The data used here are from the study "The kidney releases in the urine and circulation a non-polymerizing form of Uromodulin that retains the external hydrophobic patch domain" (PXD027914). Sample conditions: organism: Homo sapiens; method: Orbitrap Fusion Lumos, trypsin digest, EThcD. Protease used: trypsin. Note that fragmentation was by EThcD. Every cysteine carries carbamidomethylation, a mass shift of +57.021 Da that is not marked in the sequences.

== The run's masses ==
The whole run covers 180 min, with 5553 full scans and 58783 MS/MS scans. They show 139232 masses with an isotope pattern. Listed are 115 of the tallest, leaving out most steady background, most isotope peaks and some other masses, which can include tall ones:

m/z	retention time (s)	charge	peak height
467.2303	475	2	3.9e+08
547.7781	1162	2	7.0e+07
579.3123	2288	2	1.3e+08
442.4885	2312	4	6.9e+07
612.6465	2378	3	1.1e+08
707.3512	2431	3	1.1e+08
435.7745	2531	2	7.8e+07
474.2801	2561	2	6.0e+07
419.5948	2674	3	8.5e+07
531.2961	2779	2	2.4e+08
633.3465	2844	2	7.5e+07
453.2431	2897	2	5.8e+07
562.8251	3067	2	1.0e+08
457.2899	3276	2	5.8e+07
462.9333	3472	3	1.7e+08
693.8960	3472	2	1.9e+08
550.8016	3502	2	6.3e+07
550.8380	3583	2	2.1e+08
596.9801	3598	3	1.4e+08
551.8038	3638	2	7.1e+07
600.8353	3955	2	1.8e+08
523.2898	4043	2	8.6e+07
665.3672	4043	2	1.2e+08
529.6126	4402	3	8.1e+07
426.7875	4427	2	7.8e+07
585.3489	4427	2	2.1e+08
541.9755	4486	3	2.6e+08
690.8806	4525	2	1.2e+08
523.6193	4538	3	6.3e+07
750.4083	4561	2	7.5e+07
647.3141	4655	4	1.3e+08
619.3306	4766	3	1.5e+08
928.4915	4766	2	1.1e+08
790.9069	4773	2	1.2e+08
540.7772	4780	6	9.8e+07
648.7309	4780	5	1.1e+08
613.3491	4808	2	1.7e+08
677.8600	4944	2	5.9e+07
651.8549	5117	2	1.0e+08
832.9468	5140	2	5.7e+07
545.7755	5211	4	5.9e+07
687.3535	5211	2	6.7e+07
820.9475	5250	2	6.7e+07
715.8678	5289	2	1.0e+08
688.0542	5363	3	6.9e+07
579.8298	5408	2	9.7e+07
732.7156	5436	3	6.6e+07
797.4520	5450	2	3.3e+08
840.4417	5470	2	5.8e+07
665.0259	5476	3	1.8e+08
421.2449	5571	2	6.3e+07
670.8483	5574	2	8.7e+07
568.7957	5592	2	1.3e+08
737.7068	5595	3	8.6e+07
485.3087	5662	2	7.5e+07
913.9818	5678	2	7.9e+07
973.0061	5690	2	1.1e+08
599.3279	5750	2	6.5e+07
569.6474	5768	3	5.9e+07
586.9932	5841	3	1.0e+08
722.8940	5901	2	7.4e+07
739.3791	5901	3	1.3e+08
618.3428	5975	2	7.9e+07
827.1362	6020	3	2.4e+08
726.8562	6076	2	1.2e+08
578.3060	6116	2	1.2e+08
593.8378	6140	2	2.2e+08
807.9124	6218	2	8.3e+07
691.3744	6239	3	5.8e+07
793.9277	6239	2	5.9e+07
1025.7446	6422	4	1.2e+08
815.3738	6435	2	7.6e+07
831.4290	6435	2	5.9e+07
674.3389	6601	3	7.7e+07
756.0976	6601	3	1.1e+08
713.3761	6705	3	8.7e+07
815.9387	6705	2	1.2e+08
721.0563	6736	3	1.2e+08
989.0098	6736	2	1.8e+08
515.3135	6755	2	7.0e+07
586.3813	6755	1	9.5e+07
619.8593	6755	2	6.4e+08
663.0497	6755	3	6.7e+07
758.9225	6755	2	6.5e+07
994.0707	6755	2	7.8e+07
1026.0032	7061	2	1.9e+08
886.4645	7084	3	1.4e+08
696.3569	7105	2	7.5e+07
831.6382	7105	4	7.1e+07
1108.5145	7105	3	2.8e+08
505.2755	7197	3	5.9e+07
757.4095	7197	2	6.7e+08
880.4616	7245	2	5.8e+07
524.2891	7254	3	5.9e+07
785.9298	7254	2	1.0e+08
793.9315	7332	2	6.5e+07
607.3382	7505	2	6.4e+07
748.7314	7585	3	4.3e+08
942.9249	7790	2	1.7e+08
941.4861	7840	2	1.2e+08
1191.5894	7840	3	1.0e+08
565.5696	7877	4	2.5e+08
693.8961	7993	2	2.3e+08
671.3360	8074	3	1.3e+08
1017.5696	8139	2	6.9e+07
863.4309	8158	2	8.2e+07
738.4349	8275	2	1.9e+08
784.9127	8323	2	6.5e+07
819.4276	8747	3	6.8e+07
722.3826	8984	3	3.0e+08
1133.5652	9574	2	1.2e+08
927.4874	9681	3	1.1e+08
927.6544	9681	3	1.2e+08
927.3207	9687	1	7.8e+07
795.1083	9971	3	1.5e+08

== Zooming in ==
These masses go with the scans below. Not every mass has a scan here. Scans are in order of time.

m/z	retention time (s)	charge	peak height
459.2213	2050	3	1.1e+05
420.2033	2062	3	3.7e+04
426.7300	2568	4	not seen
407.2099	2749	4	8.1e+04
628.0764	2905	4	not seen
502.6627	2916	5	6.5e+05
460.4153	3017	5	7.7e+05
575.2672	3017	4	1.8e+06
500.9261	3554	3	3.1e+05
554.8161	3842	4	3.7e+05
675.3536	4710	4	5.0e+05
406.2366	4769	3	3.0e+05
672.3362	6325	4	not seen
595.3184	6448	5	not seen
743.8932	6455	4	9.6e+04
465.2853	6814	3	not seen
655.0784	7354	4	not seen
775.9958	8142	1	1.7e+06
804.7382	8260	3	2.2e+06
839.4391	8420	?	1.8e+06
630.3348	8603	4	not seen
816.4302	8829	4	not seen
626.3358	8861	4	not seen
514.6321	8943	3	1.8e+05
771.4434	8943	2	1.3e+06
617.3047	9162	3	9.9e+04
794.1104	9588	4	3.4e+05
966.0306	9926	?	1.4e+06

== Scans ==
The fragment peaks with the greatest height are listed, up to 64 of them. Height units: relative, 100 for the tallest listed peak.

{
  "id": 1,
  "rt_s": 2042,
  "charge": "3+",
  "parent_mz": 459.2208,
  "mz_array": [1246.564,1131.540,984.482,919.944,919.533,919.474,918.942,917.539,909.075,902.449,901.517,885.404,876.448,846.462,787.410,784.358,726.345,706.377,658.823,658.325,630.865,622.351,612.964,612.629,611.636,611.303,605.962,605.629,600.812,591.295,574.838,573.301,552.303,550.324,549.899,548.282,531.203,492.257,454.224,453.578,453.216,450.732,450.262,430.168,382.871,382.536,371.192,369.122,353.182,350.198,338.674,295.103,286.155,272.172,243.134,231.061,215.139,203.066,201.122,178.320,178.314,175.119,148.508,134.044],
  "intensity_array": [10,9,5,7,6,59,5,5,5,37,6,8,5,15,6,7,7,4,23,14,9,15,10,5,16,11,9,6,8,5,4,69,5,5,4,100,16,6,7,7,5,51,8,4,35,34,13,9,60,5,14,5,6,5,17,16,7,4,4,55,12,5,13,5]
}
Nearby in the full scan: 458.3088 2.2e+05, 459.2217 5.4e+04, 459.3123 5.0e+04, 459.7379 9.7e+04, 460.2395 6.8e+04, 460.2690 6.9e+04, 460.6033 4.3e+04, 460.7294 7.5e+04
Sequence: DDPEGRPTVFDK
Confidence in the match: high, 99%
Fragment annotation: 203.066 = a2; 231.061 = b2; 382.536 = y10^3; 382.871 = y10^3 M+1; 453.216 = p-H2O^3; 492.257 = z4; 531.203 = c5; 573.301 = y10^2; 706.377 = y6; 784.358 = c7; 846.462 = z7; 885.404 = c8; 984.482 = c9; 1131.540 = c10; 1246.564 = c11

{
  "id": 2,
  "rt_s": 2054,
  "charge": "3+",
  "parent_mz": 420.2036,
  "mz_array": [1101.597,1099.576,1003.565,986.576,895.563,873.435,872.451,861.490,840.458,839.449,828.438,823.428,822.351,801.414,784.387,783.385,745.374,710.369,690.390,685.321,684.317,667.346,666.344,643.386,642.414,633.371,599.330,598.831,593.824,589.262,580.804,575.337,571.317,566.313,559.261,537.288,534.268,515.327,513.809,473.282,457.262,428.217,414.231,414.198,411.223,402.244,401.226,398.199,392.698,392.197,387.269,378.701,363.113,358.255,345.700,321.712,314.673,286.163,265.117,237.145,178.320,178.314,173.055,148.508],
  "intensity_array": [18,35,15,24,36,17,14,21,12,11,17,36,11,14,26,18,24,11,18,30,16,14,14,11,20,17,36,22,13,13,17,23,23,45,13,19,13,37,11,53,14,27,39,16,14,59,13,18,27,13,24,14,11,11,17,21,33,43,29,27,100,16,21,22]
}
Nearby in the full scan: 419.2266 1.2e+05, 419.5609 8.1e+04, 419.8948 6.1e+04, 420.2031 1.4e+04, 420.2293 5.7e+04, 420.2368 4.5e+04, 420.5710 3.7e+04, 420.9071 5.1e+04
Sequence: DGGFETYDKVK
Confidence in the match: medium, 70%
Fragment annotation: 173.055 = b2; 237.145 = z4^2; 358.255 = z3; 414.198 = p-H2O^3; 473.282 = z4

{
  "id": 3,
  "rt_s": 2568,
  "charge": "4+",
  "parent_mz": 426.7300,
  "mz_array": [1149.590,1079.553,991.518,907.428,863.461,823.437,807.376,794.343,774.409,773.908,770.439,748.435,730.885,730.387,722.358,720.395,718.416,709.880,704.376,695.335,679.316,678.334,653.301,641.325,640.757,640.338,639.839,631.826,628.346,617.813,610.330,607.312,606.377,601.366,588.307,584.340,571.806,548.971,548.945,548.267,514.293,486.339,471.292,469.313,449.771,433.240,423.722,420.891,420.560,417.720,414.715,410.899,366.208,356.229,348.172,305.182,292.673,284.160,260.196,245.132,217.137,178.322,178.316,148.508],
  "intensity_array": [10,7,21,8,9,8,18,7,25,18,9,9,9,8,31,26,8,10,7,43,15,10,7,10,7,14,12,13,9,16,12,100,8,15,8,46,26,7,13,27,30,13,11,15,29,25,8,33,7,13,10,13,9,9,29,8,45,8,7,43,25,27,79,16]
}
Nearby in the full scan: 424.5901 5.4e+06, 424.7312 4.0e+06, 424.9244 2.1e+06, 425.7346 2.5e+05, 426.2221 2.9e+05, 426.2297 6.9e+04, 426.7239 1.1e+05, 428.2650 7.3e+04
Sequence: LDKPEGIKEDLYQR
Confidence in the match: medium, 75%
Not ruled out: LDKPEGLKEDLYQR - very low, 25%
Fragment annotation for the leading candidate: 449.771 = c8^2; 471.292 = c4; 514.293 = c9^2; 571.806 = c10^2; 617.813 = z10^2; 628.346 = c11^2; 678.334 = z5; 709.880 = c12^2; 730.387 = z12^2; 730.885 = z12^2 M+1; 770.439 = c7; 773.908 = c13^2; 774.409 = c13^2 M+1; 807.376 = z6

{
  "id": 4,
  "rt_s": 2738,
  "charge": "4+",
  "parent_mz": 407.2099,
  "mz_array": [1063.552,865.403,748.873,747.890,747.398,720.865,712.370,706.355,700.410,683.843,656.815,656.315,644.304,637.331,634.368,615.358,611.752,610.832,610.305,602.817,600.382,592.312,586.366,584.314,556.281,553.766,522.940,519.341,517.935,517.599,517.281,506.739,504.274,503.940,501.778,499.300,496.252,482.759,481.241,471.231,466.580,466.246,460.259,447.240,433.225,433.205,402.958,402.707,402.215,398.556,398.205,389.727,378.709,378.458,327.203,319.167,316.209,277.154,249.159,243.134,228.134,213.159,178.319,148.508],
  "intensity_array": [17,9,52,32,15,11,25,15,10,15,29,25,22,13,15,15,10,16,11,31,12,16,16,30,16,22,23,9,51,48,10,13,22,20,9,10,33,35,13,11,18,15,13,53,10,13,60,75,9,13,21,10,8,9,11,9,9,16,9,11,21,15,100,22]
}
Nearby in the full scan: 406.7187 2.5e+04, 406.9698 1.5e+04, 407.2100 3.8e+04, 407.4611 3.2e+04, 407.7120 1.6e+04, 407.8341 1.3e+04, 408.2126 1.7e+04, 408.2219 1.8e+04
Sequence: EGKPSYADFADLKGK
Confidence in the match: high, 99%
Fragment annotation: 316.209 = z3; 389.727 = y7^2; 402.707 = p-H2O^4; 402.958 = p-H2O^4 M+1; 433.205 = c8^2; 447.240 = y8^2; 481.241 = b5-H2O; 482.759 = y9^2; 506.739 = c9^2; 556.281 = z10^2; 615.358 = z6; 644.304 = b6-H2O; 656.315 = c12^2; 656.815 = c12^2 M+1; 712.370 = z13^2; 748.873 = c14^2; 865.403 = c8

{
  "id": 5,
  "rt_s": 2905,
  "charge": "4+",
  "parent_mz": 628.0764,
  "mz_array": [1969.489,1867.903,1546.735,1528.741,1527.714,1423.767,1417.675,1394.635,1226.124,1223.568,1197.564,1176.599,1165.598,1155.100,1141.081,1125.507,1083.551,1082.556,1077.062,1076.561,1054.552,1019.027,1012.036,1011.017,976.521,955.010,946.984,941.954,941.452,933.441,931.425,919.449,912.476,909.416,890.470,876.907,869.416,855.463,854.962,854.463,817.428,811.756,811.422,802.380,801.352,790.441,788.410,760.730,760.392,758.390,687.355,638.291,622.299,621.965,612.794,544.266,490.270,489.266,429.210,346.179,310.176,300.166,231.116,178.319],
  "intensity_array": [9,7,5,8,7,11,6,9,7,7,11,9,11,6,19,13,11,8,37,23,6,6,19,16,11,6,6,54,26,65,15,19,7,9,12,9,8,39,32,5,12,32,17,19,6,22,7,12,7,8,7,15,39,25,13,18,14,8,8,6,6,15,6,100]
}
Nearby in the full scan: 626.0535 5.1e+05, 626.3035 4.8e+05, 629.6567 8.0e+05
Sequence: MVLEQGGSVVIVGHREDKAEEAR
Confidence in the match: high, 99%
Fragment annotation: 231.116 = b2; 490.270 = c4; 544.266 = z9^2; 612.794 = z10^2; 687.355 = z6; 760.392 = y21^3; 760.730 = y21^3 M+1; 790.441 = c15^2; 802.380 = b8; 854.463 = y15^2; 854.962 = c16^2; 855.463 = c16^2 M+1; 912.476 = c17^2; 931.425 = z8; 946.984 = z18^2; 976.521 = c18^2; 1011.017 = z19^2; 1012.036 = c19^2; 1019.027 = y19^2; 1076.561 = c20^2; 1077.062 = c20^2 M+1; 1083.551 = y20^2; 1141.081 = c21^2; 1176.599 = c22^2; 1223.568 = y10-NH3; 1423.767 = c14

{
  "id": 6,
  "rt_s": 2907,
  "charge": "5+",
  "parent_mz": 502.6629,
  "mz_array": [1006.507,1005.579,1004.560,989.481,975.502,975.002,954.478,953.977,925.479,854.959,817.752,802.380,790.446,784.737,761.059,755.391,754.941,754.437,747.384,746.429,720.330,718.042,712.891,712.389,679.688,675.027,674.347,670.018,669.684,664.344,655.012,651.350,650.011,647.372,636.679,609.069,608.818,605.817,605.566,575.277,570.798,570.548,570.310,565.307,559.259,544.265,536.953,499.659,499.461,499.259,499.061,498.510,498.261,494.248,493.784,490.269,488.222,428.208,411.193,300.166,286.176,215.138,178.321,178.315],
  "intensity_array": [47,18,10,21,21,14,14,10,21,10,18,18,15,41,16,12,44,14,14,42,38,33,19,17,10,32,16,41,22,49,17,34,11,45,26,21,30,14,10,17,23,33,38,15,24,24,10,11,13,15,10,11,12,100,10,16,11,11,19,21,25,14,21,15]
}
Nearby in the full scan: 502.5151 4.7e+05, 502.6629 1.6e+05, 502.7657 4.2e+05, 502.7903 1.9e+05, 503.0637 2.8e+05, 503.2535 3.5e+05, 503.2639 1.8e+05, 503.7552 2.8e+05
The same neutral mass as scan 5, at another charge and at about the same time. Recurring here: that scan's b8, c4, c15^2, c16^2 and z9^2.
Sequence: MVLEQGGSVVIVGHREDKAEEAR
Confidence in the match: high, 99%
Fragment annotation: 286.176 = internal SVV; 488.222 = z4; 490.269 = c4; 499.061 = p-H2O^5; 499.259 = p-NH3^5; 499.461 = p-NH3^5 M+1; 499.659 = p-NH3^5 M+2; 536.953 = y14^3; 544.265 = z9^2; 559.259 = z5; 570.310 = c16^3; 575.277 = y5; 651.350 = c18^3; 674.347 = z19^3; 675.027 = c19^3; 679.688 = y19^3; 712.389 = c14^2; 712.891 = c14^2 M+1; 718.042 = c20^3; 747.384 = z13^2; 755.391 = y13^2; 761.059 = c21^3; 784.737 = c22^3; 790.446 = c15^2; 802.380 = b8; 854.959 = c16^2

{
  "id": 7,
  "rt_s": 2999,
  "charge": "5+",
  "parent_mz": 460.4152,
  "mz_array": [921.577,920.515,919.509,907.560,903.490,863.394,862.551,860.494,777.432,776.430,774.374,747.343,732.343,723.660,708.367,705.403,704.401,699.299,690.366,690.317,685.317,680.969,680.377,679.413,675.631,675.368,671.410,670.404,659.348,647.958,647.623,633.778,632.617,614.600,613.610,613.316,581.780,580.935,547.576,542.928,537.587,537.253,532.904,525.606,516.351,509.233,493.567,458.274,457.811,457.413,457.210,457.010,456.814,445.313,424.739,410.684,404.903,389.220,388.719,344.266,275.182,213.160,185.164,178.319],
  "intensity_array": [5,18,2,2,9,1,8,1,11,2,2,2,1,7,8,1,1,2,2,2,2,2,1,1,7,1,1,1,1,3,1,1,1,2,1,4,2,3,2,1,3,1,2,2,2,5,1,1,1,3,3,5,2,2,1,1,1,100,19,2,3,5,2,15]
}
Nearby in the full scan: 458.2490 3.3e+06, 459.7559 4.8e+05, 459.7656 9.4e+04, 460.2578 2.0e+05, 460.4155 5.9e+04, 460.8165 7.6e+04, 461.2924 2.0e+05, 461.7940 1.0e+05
Sequence: TREGNDFYHEMKDSNVLDK
Confidence in the match: high, 99%
Fragment annotation: 275.182 = c2; 410.684 = b7^2; 456.814 = p-H2O^5; 457.010 = p-NH3^5; 457.210 = p-NH3^5 M+1; 457.413 = p-NH3^5 M+2; 458.274 = z4; 493.567 = y12^3; 509.233 = c12^3; 537.253 = z13^3; 547.576 = c13^3; 580.935 = y14^3; 581.780 = z10^2; 613.610 = z15^3; 614.600 = c15^3; 632.617 = z16^3; 633.778 = c10^2; 647.623 = c16^3; 647.958 = c16^3 M+1; 659.348 = z6; 675.368 = y6; 675.631 = z17^3; 680.969 = y17^3; 685.317 = c17^3; 690.317 = c6; 699.299 = c11^2; 723.660 = c18^3; 774.374 = z7

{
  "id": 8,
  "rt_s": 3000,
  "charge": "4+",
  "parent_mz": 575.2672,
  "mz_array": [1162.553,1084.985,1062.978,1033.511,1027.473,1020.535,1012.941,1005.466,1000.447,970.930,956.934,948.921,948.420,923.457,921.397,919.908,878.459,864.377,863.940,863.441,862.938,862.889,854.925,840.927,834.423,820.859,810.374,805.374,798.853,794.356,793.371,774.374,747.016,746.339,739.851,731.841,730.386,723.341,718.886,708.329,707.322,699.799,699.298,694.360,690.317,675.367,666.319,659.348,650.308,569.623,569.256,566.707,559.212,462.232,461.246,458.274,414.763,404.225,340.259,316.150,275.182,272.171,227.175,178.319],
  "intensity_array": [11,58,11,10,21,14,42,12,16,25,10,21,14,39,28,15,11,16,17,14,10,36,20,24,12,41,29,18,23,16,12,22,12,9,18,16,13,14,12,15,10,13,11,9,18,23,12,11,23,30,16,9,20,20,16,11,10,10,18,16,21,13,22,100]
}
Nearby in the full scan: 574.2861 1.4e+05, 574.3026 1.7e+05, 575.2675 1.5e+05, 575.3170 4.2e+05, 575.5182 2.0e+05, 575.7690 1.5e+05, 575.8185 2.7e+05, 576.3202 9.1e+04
Same neutral mass as scan 7, at another charge and at about the same time. The peaks in common include scan 7's c2, c6, c11^2, y6, z4, z6 and z7.
Sequence: TREGNDFYHEMKDSNVLDK
Confidence in the match: high, 99%
Fragment annotation: 275.182 = c2; 404.225 = c3; 458.274 = z4; 461.246 = c4; 569.256 = c9^2; 650.308 = z11^2; 659.348 = z6; 675.367 = y6; 690.317 = c6; 699.298 = c11^2; 699.799 = c11^2 M+1; 731.841 = z12^2; 739.851 = y12^2; 774.374 = z7; 805.374 = z13^2; 820.859 = c13^2; 862.889 = z14^2; 864.377 = c14^2; 919.908 = z15^2; 921.397 = c15^2; 948.420 = z16^2; 948.921 = z16^2 M+1; 970.930 = c16^2; 1000.447 = c8; 1012.941 = z17^2; 1027.473 = c17^2; 1033.511 = z9; 1084.985 = c18^2; 1162.553 = z10

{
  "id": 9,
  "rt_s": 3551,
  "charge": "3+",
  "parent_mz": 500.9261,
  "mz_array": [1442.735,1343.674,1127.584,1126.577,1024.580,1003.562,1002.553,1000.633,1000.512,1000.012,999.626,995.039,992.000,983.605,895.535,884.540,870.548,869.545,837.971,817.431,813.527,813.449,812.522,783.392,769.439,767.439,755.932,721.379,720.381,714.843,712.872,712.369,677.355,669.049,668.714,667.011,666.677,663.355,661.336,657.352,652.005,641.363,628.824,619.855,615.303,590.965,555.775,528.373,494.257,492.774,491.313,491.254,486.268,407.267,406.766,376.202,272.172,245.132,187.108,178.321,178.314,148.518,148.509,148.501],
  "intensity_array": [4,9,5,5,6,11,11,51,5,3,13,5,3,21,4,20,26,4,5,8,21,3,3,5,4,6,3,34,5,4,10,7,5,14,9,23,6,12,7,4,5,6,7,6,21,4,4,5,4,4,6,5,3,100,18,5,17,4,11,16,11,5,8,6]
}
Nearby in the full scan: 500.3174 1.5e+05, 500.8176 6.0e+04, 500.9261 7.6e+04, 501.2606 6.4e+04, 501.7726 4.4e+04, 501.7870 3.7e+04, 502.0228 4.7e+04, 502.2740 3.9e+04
Sequence: MLNDPIPPHVDPR
Confidence in the match: fairly high, 90%
Fragment annotation: 245.132 = b2; 272.172 = y2; 376.202 = c3; 486.268 = y4; 615.303 = b11^2; 628.824 = y11^2; 677.355 = z12^2; 720.381 = y6; 817.431 = y7; 1126.577 = z10; 1127.584 = z10+H; 1343.674 = c12

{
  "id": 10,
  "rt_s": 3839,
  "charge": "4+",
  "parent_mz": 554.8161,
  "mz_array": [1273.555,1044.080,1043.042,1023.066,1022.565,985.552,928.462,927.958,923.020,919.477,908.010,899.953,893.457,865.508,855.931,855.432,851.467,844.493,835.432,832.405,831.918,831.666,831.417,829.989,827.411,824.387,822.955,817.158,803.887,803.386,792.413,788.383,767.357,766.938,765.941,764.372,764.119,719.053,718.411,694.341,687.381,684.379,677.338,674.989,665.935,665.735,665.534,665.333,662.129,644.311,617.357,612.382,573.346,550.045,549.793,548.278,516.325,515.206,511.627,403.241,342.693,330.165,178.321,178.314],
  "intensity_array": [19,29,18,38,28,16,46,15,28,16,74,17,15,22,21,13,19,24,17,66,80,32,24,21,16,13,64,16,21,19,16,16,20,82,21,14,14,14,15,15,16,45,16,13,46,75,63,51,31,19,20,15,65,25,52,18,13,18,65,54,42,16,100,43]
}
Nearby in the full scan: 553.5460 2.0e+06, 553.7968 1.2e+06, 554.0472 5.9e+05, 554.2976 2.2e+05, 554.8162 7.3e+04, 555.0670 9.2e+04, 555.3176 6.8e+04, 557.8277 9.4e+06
Sequence: RTQLGQPPAPGLLPSKADLEK
Confidence in the match: high, 99%
Fragment annotation: 342.693 = b6^2; 403.241 = c3; 511.627 = y15^3; 516.325 = c4; 573.346 = c5; 617.357 = c12^2; 684.379 = b6; 687.381 = z6; 718.411 = y14^2; 765.941 = c15^2; 766.938 = y15^2; 822.955 = z16^2; 829.989 = c16^2; 851.467 = z17^2; 865.508 = c17^2; 908.010 = z18^2; 923.020 = c18^2; 985.552 = z9+H; 1022.565 = z20^2; 1023.066 = z20^2 M+1; 1044.080 = c20^2

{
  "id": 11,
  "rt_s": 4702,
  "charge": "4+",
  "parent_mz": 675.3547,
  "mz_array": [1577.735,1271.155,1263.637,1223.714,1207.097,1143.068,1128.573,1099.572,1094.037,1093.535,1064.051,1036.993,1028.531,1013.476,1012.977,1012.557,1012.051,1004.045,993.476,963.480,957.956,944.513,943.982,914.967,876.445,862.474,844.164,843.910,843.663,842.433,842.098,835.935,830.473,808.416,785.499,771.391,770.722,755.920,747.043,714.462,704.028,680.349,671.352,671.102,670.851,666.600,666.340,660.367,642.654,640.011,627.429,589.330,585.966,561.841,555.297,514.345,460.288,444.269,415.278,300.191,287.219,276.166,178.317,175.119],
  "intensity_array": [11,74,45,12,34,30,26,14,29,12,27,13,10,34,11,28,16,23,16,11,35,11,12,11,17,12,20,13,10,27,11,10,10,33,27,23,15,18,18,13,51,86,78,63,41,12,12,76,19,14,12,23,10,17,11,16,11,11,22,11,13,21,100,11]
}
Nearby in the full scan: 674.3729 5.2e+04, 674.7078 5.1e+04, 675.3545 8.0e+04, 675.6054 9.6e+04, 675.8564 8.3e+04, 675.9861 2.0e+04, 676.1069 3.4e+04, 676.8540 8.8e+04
Sequence: RLQVLSAHVTTAESCTGGGIAEAITR
Confidence in the match: high, 99%
Fragment annotation: 175.119 = y1; 276.166 = y2; 287.219 = c2; 300.191 = internal VLS; 415.278 = c3; 444.269 = z4; 460.288 = y4; 514.345 = c4; 561.841 = c10^2; 589.330 = y5; 627.429 = c5; 642.654 = b19^3; 660.367 = y6; 670.851 = p-H2O^4; 671.102 = p-NH3^4; 671.352 = p-NH3^4 M+1; 680.349 = b20^3; 704.028 = b21^3; 714.462 = c6; 747.043 = b22^3; 755.920 = c14^2; 770.722 = b23^3; 785.499 = c7; 808.416 = b24^3; 830.473 = y8; 835.935 = c15^2; 842.098 = b25^3; 842.433 = b25^3 M+1; 914.967 = c17^2; 944.513 = y10; 957.956 = z19^2; 963.480 = b19^2; 993.476 = z20^2; 1028.531 = c20^2; 1036.993 = z21^2; 1064.051 = c21^2; 1093.535 = z22^2; 1094.037 = z22^2 M+1; 1128.573 = c22^2; 1143.068 = z23^2; 1207.097 = z24^2; 1223.714 = c11; 1263.637 = z25^2; 1271.155 = c25^2; 1577.735 = z16

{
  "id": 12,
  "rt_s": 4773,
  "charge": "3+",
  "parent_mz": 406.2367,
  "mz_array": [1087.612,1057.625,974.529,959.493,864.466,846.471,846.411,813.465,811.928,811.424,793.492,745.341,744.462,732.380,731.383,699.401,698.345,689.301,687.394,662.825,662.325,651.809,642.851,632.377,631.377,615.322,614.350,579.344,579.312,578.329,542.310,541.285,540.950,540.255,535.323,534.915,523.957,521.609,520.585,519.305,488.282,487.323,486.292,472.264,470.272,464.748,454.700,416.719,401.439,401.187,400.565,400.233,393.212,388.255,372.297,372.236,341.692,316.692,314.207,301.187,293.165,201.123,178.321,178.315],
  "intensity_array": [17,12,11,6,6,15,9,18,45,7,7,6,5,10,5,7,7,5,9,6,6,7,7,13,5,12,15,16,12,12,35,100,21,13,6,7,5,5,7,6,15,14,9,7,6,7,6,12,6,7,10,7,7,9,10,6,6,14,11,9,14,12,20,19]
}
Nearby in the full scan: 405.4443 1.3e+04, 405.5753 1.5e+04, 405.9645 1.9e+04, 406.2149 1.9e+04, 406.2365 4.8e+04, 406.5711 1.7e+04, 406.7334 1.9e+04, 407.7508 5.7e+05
Sequence: LKIDDPFQLK
Confidence in the match: high, 99%
Fragment annotation: 293.165 = b5^2; 316.692 = y5^2; 341.692 = b6^2; 372.236 = z3; 372.297 = c3; 388.255 = y3; 400.233 = p-H2O^3; 400.565 = p-H2O^3 M+1; 487.323 = c4; 519.305 = z4; 535.323 = y4; 632.377 = y5; 699.401 = c6; 731.383 = z6; 846.411 = z7; 846.471 = c7; 959.493 = z8; 974.529 = c8; 1087.612 = c9

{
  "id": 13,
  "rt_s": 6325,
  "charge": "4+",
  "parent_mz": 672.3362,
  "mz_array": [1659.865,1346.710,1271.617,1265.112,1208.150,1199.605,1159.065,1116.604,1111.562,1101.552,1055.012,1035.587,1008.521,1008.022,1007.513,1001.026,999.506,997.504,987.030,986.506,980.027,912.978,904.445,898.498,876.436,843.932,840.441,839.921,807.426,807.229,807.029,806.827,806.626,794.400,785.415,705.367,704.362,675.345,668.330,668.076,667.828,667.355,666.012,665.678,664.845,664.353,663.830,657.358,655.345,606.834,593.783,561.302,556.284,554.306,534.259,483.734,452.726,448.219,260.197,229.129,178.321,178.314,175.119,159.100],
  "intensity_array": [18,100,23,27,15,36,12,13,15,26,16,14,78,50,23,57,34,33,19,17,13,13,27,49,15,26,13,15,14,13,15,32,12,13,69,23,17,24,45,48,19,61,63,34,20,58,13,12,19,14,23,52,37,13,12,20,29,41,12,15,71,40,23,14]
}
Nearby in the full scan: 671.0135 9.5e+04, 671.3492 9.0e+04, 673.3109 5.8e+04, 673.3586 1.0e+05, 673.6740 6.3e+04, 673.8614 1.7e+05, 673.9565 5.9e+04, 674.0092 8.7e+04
Sequence: QQPDGVVYDLALFGTTDRDKYER
Confidence in the match: fairly high, 90%
Fragment annotation: 159.100 = z1; 175.119 = y1; 229.129 = a2; 667.828 = p-H2O^4; 668.076 = p-NH3^4; 668.330 = p-NH3^4 M+1; 904.445 = c8; 997.504 = c18^2; 1055.012 = c19^2; 1101.552 = z19^2; 1159.065 = z20^2; 1265.112 = c22^2; 1271.617 = z22^2

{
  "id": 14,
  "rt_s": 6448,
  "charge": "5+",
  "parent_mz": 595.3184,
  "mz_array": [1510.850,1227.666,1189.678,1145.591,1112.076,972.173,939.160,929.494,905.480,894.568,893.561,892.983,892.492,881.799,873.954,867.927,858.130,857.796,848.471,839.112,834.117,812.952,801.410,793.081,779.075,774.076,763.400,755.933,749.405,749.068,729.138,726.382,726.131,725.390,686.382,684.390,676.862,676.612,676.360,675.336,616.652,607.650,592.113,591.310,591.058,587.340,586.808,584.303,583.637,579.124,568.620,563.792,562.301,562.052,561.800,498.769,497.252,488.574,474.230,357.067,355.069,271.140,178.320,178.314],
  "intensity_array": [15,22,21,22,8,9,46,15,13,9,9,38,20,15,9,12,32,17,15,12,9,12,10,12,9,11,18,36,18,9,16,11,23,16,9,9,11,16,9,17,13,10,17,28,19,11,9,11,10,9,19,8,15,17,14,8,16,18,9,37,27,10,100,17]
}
Sequence: NGVDALVDKLQGLGINADGIHGDKPQATR
Confidence in the match: high, 98%
Fragment annotation: 271.140 = b3; 474.230 = c5; 488.574 = z14^3; 497.252 = z9^2; 561.800 = y10^2; 562.301 = y10^2 M+1; 675.336 = z13^2; 684.390 = z6; 686.382 = c7; 755.933 = c15^2; 763.400 = z22^3; 801.410 = c8; 812.952 = c16^2; 834.117 = z24^3; 839.112 = c25^3; 848.471 = c17^2; 857.796 = z25^3; 858.130 = z25^3 M+1; 873.954 = z17^2; 881.799 = c26^3; 905.480 = c27^3; 939.160 = c28^3; 1145.591 = c23^2; 1227.666 = c12; 1510.850 = c15

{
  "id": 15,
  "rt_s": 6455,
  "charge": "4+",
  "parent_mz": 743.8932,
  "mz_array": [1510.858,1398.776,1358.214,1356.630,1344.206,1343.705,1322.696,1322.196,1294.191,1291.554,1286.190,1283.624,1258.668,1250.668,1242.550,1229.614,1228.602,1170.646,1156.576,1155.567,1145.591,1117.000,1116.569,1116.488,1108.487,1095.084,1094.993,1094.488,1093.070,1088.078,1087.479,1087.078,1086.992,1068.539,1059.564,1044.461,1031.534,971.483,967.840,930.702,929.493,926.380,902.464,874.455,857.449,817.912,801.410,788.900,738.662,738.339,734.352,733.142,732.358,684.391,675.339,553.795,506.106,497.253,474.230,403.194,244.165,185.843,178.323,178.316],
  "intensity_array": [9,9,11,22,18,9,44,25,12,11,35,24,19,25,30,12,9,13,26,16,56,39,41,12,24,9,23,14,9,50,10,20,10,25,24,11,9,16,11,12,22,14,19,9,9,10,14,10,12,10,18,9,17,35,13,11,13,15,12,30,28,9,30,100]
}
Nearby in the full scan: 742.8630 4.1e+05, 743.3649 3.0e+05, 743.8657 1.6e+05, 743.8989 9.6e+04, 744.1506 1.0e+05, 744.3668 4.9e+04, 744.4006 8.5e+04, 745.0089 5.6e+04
Same neutral mass as scan 14, in a different charge state and at about the same time. Recurring here: that scan's c5, c8, c15, c23^2, z6, z9^2 and z13^2.
Sequence: NGVDALVDKLQGLGINADGIHGDKPQATR
Confidence in the match: high, 99%
Fragment annotation: 403.194 = c4; 474.230 = c5; 497.253 = z9^2; 553.795 = z10^2; 675.339 = z13^2; 684.391 = z6; 732.358 = z14^2; 788.900 = z15^2; 801.410 = c8; 857.449 = z8+H; 902.464 = z18^2; 1059.564 = c21^2; 1087.078 = z21^2; 1088.078 = c22^2; 1095.084 = y21^2; 1145.591 = c23^2; 1170.646 = c11; 1250.668 = z24^2; 1286.190 = z25^2; 1294.191 = y25^2; 1322.196 = c26^2; 1322.696 = c26^2 M+1; 1343.705 = z26^2; 1344.206 = z26^2 M+1; 1510.858 = c15

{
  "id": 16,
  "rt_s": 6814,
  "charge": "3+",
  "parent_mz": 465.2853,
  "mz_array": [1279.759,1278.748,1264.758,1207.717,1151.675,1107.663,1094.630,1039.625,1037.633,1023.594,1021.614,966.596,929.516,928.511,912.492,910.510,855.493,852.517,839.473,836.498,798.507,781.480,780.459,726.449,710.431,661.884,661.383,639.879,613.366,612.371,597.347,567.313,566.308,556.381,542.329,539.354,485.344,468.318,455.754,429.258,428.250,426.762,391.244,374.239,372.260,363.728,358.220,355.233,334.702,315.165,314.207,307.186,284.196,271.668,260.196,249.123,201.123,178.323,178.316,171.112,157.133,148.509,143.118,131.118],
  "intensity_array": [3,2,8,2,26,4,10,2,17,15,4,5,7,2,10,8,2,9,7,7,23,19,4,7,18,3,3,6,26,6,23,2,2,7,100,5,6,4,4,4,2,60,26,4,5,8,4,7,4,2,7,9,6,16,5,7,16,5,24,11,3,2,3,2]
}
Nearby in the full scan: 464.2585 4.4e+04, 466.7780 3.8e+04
Sequence: VALALAELAPANLK
Confidence in the match: high, 99%
Fragment annotation: 143.118 = a2; 171.112 = b2; 260.196 = y2; 271.668 = y5^2; 284.196 = b3; 307.186 = y6^2; 355.233 = b4; 358.220 = z3; 363.728 = y7^2; 372.260 = c4; 374.239 = y3; 428.250 = y8^2; 429.258 = z4; 455.754 = z9^2; 468.318 = b5; 485.344 = c5; 539.354 = b6; 542.329 = y5; 556.381 = c6; 597.347 = z6; 612.371 = y12^2; 613.366 = y6; 639.879 = z13^2; 710.431 = z7; 726.449 = y7; 781.480 = b8; 798.507 = c8; 839.473 = z8; 852.517 = b9; 855.493 = y8; 910.510 = z9; 966.596 = c10; 1023.594 = z10; 1037.633 = c11; 1094.630 = z11; 1151.675 = c12; 1207.717 = z12; 1264.758 = c13; 1278.748 = z13; 1279.759 = z13+H

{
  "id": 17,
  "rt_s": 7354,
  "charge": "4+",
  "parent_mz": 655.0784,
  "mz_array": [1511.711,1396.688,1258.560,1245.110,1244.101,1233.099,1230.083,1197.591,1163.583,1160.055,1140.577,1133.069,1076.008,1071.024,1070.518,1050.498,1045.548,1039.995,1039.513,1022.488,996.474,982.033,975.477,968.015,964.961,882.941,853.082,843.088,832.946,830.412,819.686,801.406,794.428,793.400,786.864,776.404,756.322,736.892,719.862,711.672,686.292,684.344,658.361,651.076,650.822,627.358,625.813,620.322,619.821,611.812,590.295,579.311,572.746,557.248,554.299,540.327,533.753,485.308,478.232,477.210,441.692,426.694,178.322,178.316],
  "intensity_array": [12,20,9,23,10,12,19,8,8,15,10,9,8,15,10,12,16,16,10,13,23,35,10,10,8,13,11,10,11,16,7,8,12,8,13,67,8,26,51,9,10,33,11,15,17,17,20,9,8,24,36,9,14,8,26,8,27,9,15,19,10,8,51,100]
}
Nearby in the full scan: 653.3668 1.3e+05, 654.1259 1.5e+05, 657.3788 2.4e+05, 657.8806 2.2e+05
Sequence: HAEAMENVALLAEDELTHSAAPLGK
Confidence in the match: high, 99%
Fragment annotation: 441.692 = b8^2; 477.210 = b9^2; 485.308 = y5; 533.753 = b10^2; 540.327 = z6; 554.299 = z11^2; 557.248 = c5; 579.311 = y17^3; 590.295 = b11^2; 611.812 = z12^2; 619.821 = y12^2; 620.322 = y12^2 M+1; 625.813 = b12^2; 627.358 = z7; 650.822 = p-NH3^4; 651.076 = p-NH3^4 M+1; 684.344 = y13^2; 686.292 = c6; 711.672 = b20^3; 719.862 = y14^2; 776.404 = y15^2; 832.946 = y16^2; 996.474 = c18^2; 1039.995 = c19^2; 1140.577 = y22^2; 1396.688 = c13; 1511.711 = c14

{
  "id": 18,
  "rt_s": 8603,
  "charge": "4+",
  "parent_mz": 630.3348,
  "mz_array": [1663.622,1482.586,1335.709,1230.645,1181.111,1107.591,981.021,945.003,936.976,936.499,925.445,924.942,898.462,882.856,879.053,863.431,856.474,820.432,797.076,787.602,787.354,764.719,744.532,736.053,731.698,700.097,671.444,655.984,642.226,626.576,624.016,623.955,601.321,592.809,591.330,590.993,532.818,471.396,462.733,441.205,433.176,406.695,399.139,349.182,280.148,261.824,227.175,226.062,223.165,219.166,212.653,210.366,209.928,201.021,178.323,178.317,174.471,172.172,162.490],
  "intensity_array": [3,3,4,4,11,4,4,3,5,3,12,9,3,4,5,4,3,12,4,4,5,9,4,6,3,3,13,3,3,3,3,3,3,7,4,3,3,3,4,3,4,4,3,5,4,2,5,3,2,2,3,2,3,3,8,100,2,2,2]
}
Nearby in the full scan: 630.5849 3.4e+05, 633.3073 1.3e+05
Sequence: LLVNLTDYLDTGLFLDHRPM(+15.99)R
Confidence in the match: high, 99%
Fragment annotation: 227.175 = b2; 280.148 = z4^2; 462.733 = z7^2; 592.809 = z9^2; 655.984 = y16^3; 671.444 = c6; 731.698 = y18^3; 764.719 = y19^3; 797.076 = z20^3; 924.942 = z15^2; 925.445 = z15^2 M+1; 981.021 = c17^2; 1107.591 = c19^2; 1181.111 = c20^2; 1335.709 = c12

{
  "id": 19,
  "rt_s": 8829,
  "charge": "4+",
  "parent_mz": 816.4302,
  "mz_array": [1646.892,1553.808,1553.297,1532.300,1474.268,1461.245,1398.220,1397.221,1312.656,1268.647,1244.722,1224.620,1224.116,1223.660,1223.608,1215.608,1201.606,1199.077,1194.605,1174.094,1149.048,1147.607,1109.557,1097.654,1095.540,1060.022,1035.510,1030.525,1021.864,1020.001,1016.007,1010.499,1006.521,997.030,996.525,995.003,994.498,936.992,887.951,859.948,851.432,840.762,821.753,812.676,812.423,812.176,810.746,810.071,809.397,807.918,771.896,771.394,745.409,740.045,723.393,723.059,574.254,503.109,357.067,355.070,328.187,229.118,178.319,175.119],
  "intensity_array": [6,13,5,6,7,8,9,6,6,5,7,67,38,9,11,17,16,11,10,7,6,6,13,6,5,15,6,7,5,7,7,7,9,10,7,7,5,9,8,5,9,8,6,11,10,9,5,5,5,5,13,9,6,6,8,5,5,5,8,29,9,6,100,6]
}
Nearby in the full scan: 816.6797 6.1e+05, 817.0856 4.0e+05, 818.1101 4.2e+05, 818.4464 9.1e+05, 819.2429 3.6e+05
Sequence: ALDKPVLITEFNFGSADRGPFWGGVTQLAR
Confidence in the match: fairly high, 90%
Fragment annotation: 175.119 = y1; 771.394 = y14-H2O^2; 771.896 = y14-NH3^2; 807.918 = z15^2; 812.176 = p-NH3^4; 812.423 = p-NH3^4 M+1; 812.676 = p-NH3^4 M+2; 851.432 = z16^2; 887.951 = y17^2; 996.525 = c18^2; 997.030 = c18^2 M+1; 1006.521 = b28^3; 1010.499 = z19^2; 1097.654 = c10; 1199.077 = z22^2; 1244.722 = c11; 1268.647 = c23^2; 1397.221 = c26^2; 1461.245 = c27^2; 1474.268 = z27^2; 1553.297 = c29^2; 1553.808 = c29^2 M+1

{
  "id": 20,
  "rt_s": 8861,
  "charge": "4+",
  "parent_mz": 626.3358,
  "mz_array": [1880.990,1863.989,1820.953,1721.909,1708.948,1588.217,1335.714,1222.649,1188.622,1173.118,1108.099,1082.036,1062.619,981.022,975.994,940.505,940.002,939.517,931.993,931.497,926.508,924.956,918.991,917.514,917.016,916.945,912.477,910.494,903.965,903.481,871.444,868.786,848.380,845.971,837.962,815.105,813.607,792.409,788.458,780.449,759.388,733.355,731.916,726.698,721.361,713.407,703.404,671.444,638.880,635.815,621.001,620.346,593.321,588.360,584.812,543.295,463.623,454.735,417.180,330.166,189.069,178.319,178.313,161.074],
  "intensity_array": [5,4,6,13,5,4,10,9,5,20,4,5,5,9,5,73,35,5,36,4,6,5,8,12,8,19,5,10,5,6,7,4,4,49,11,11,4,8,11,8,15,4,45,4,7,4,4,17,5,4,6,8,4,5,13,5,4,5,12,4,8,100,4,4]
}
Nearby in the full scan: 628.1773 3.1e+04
Relative to scan 18, the neutral mass is about 16.00 Da lighter. Recurring here: that scan's c6, c12 and c17^2. Moved by the same mass, divided by the ion's charge: that scan's c20^2 to 1173.118, y19^3 to 759.388, z7^2 to 454.735, z9^2 to 584.812, z15^2 to 916.945.
Sequence: LLVNLTDYLDTGLFLDHRPMR
Confidence in the match: fairly high, 90%
Fragment annotation: 454.735 = z7^2; 543.295 = z4; 584.812 = z9^2; 671.444 = c6; 721.361 = z12^2; 759.388 = y19^3; 916.945 = z15^2; 924.956 = y15^2; 981.022 = c17^2; 1062.619 = c9; 1173.118 = c20^2; 1335.714 = c12; 1708.948 = c15

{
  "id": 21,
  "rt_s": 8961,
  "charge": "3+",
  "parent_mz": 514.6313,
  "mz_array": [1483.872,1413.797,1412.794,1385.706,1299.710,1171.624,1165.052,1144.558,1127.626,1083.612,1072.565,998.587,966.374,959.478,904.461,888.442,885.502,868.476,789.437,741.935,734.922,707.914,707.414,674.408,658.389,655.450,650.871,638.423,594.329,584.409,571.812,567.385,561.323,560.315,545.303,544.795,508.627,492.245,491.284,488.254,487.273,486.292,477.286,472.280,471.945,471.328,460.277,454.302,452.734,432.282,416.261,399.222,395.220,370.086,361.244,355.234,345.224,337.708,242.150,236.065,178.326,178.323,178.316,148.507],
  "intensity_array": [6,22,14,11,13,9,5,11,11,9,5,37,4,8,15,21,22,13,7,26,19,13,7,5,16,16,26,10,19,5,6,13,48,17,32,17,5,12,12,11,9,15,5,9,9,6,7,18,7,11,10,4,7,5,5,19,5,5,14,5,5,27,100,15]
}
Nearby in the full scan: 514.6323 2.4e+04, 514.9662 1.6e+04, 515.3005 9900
Sequence: GAIIVLADDIEATLK
Confidence in the match: high, 99%
Fragment annotation: 242.150 = b3; 337.708 = y6^2; 345.224 = z3; 355.234 = b4; 361.244 = y3; 395.220 = y7^2; 399.222 = internal VLAD; 416.261 = z4; 432.282 = y4; 452.734 = y8^2; 454.302 = b5; 471.328 = c5; 471.945 = y13^3; 472.280 = y13^3 M+1; 488.254 = y9^2; 508.627 = p-H2O^3; 544.795 = y10^2; 545.303 = z5; 561.323 = y5; 567.385 = b6; 584.409 = c6; 594.329 = y11^2; 638.423 = b7; 650.871 = y12^2; 655.450 = c7; 658.389 = z6; 674.408 = y6; 707.414 = y13^2; 734.922 = z14^2; 789.437 = y7; 868.476 = b9; 885.502 = c9; 888.442 = z8; 904.461 = y8; 959.478 = z9; 998.587 = c10; 1072.565 = z10; 1127.626 = c11; 1171.624 = z11; 1299.710 = c13; 1412.794 = c14; 1413.797 = c14 M+1

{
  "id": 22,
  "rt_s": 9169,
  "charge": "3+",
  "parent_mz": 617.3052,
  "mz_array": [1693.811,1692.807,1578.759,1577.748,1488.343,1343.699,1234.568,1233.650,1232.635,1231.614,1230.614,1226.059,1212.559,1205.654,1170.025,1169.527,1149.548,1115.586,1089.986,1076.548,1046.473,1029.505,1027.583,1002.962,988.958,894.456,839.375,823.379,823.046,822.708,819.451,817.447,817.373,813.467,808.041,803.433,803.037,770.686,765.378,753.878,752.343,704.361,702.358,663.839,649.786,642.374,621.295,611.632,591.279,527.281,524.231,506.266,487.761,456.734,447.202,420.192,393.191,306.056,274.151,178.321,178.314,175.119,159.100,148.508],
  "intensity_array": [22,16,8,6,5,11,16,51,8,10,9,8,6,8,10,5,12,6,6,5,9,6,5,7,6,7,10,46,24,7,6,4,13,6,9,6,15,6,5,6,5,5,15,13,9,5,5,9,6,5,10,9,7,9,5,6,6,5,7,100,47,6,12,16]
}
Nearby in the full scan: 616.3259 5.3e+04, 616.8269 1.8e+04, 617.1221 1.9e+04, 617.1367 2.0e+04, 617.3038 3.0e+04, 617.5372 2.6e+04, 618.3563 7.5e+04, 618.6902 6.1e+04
Sequence: AANSPMLQVVSDLMAM(+15.99)R
Confidence in the match: fairly high, 95%
Not ruled out: AANSPMLQVVSDLM(+15.99)AMR - very low, 5%
Fragment annotation for the leading candidate: 159.100 = z1; 175.119 = y1; 274.151 = c3; 393.191 = y3; 420.192 = y7^2; 524.231 = y4; 611.632 = p-NH3^3; 621.295 = z5; 702.358 = c7; 752.343 = y6; 753.878 = y13^2; 839.375 = y7; 894.456 = b9-H2O; 1115.586 = c11; 1149.548 = z10; 1230.614 = c12; 1231.614 = c12 M+1; 1343.699 = c13; 1577.748 = z14; 1578.759 = z14+H; 1692.807 = c16; 1693.811 = c16 M+1

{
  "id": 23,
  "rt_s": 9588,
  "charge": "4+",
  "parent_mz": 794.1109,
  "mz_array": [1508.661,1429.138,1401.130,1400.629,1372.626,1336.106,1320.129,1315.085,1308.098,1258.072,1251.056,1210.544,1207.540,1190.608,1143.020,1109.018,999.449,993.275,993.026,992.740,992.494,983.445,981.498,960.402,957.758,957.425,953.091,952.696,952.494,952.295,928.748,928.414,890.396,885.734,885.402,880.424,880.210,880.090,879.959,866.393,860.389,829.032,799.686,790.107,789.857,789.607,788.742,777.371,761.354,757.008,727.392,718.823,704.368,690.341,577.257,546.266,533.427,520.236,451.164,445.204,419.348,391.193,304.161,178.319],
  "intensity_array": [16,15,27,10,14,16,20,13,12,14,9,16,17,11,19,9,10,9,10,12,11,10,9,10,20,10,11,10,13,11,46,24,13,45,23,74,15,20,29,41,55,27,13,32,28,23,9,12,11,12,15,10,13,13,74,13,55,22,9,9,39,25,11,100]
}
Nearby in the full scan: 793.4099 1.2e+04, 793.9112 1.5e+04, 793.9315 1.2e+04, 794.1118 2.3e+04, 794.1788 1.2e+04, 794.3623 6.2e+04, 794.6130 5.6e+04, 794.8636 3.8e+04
Sequence: YHDLDSPDHLEPLFAWAMEESLGESER
Confidence in the match: high, 99%
Fragment annotation: 304.161 = y2; 391.193 = y3; 520.236 = y4; 546.266 = c4; 577.257 = y5; 690.341 = y6; 718.823 = c12^2; 761.354 = z7; 777.371 = y7; 789.607 = p-H2O^4; 789.857 = p-NH3^4; 790.107 = p-NH3^4 M+1; 799.686 = b20^3; 866.393 = b22^3; 885.402 = b23^3; 885.734 = b23^3 M+1; 890.396 = z8; 928.414 = b24^3; 928.748 = b24^3 M+1; 953.091 = z25^3; 957.425 = b25^3; 957.758 = b25^3 M+1; 960.402 = c8; 1143.020 = c19^2; 1207.540 = c20^2; 1210.544 = c10; 1251.056 = c21^2; 1315.085 = z23^2; 1336.106 = c23^2; 1400.629 = c24^2; 1401.130 = c24^2 M+1; 1429.138 = z25^2; 1508.661 = c26^2

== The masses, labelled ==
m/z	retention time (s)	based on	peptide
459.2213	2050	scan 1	DDPEGRPTVFDK
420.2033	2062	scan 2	DGGFETYDKVK (uncertain)
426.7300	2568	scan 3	LDKPEGIKEDLYQR (I or L uncertain)
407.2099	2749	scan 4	EGKPSYADFADLKGK
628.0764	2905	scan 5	MVLEQGGSVVIVGHREDKAEEAR
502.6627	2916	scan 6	MVLEQGGSVVIVGHREDKAEEAR
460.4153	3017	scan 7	TREGNDFYHEMKDSNVLDK
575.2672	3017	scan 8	TREGNDFYHEMKDSNVLDK
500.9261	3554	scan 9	MLNDPIPPHVDPR
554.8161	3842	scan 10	RTQLGQPPAPGLLPSKADLEK
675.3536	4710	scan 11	RLQVLSAHVTTAESCTGGGIAEAITR
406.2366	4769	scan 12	LKIDDPFQLK
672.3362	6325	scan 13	QQPDGVVYDLALFGTTDRDKYER
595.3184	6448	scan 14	NGVDALVDKLQGLGINADGIHGDKPQATR
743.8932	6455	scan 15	NGVDALVDKLQGLGINADGIHGDKPQATR
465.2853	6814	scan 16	VALALAELAPANLK
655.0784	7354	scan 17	HAEAMENVALLAEDELTHSAAPLGK
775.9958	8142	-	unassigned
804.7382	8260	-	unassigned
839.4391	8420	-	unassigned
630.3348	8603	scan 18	LLVNLTDYLDTGLFLDHRPM(+15.99)R
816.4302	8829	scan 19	ALDKPVLITEFNFGSADRGPFWGGVTQLAR
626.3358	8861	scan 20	LLVNLTDYLDTGLFLDHRPMR
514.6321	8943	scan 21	GAIIVLADDIEATLK
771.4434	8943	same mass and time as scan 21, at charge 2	GAIIVLADDIEATLK
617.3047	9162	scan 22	AANSPMLQVVSDLMAM(+15.99)R (site uncertain)
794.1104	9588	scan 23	YHDLDSPDHLEPLFAWAMEESLGESER
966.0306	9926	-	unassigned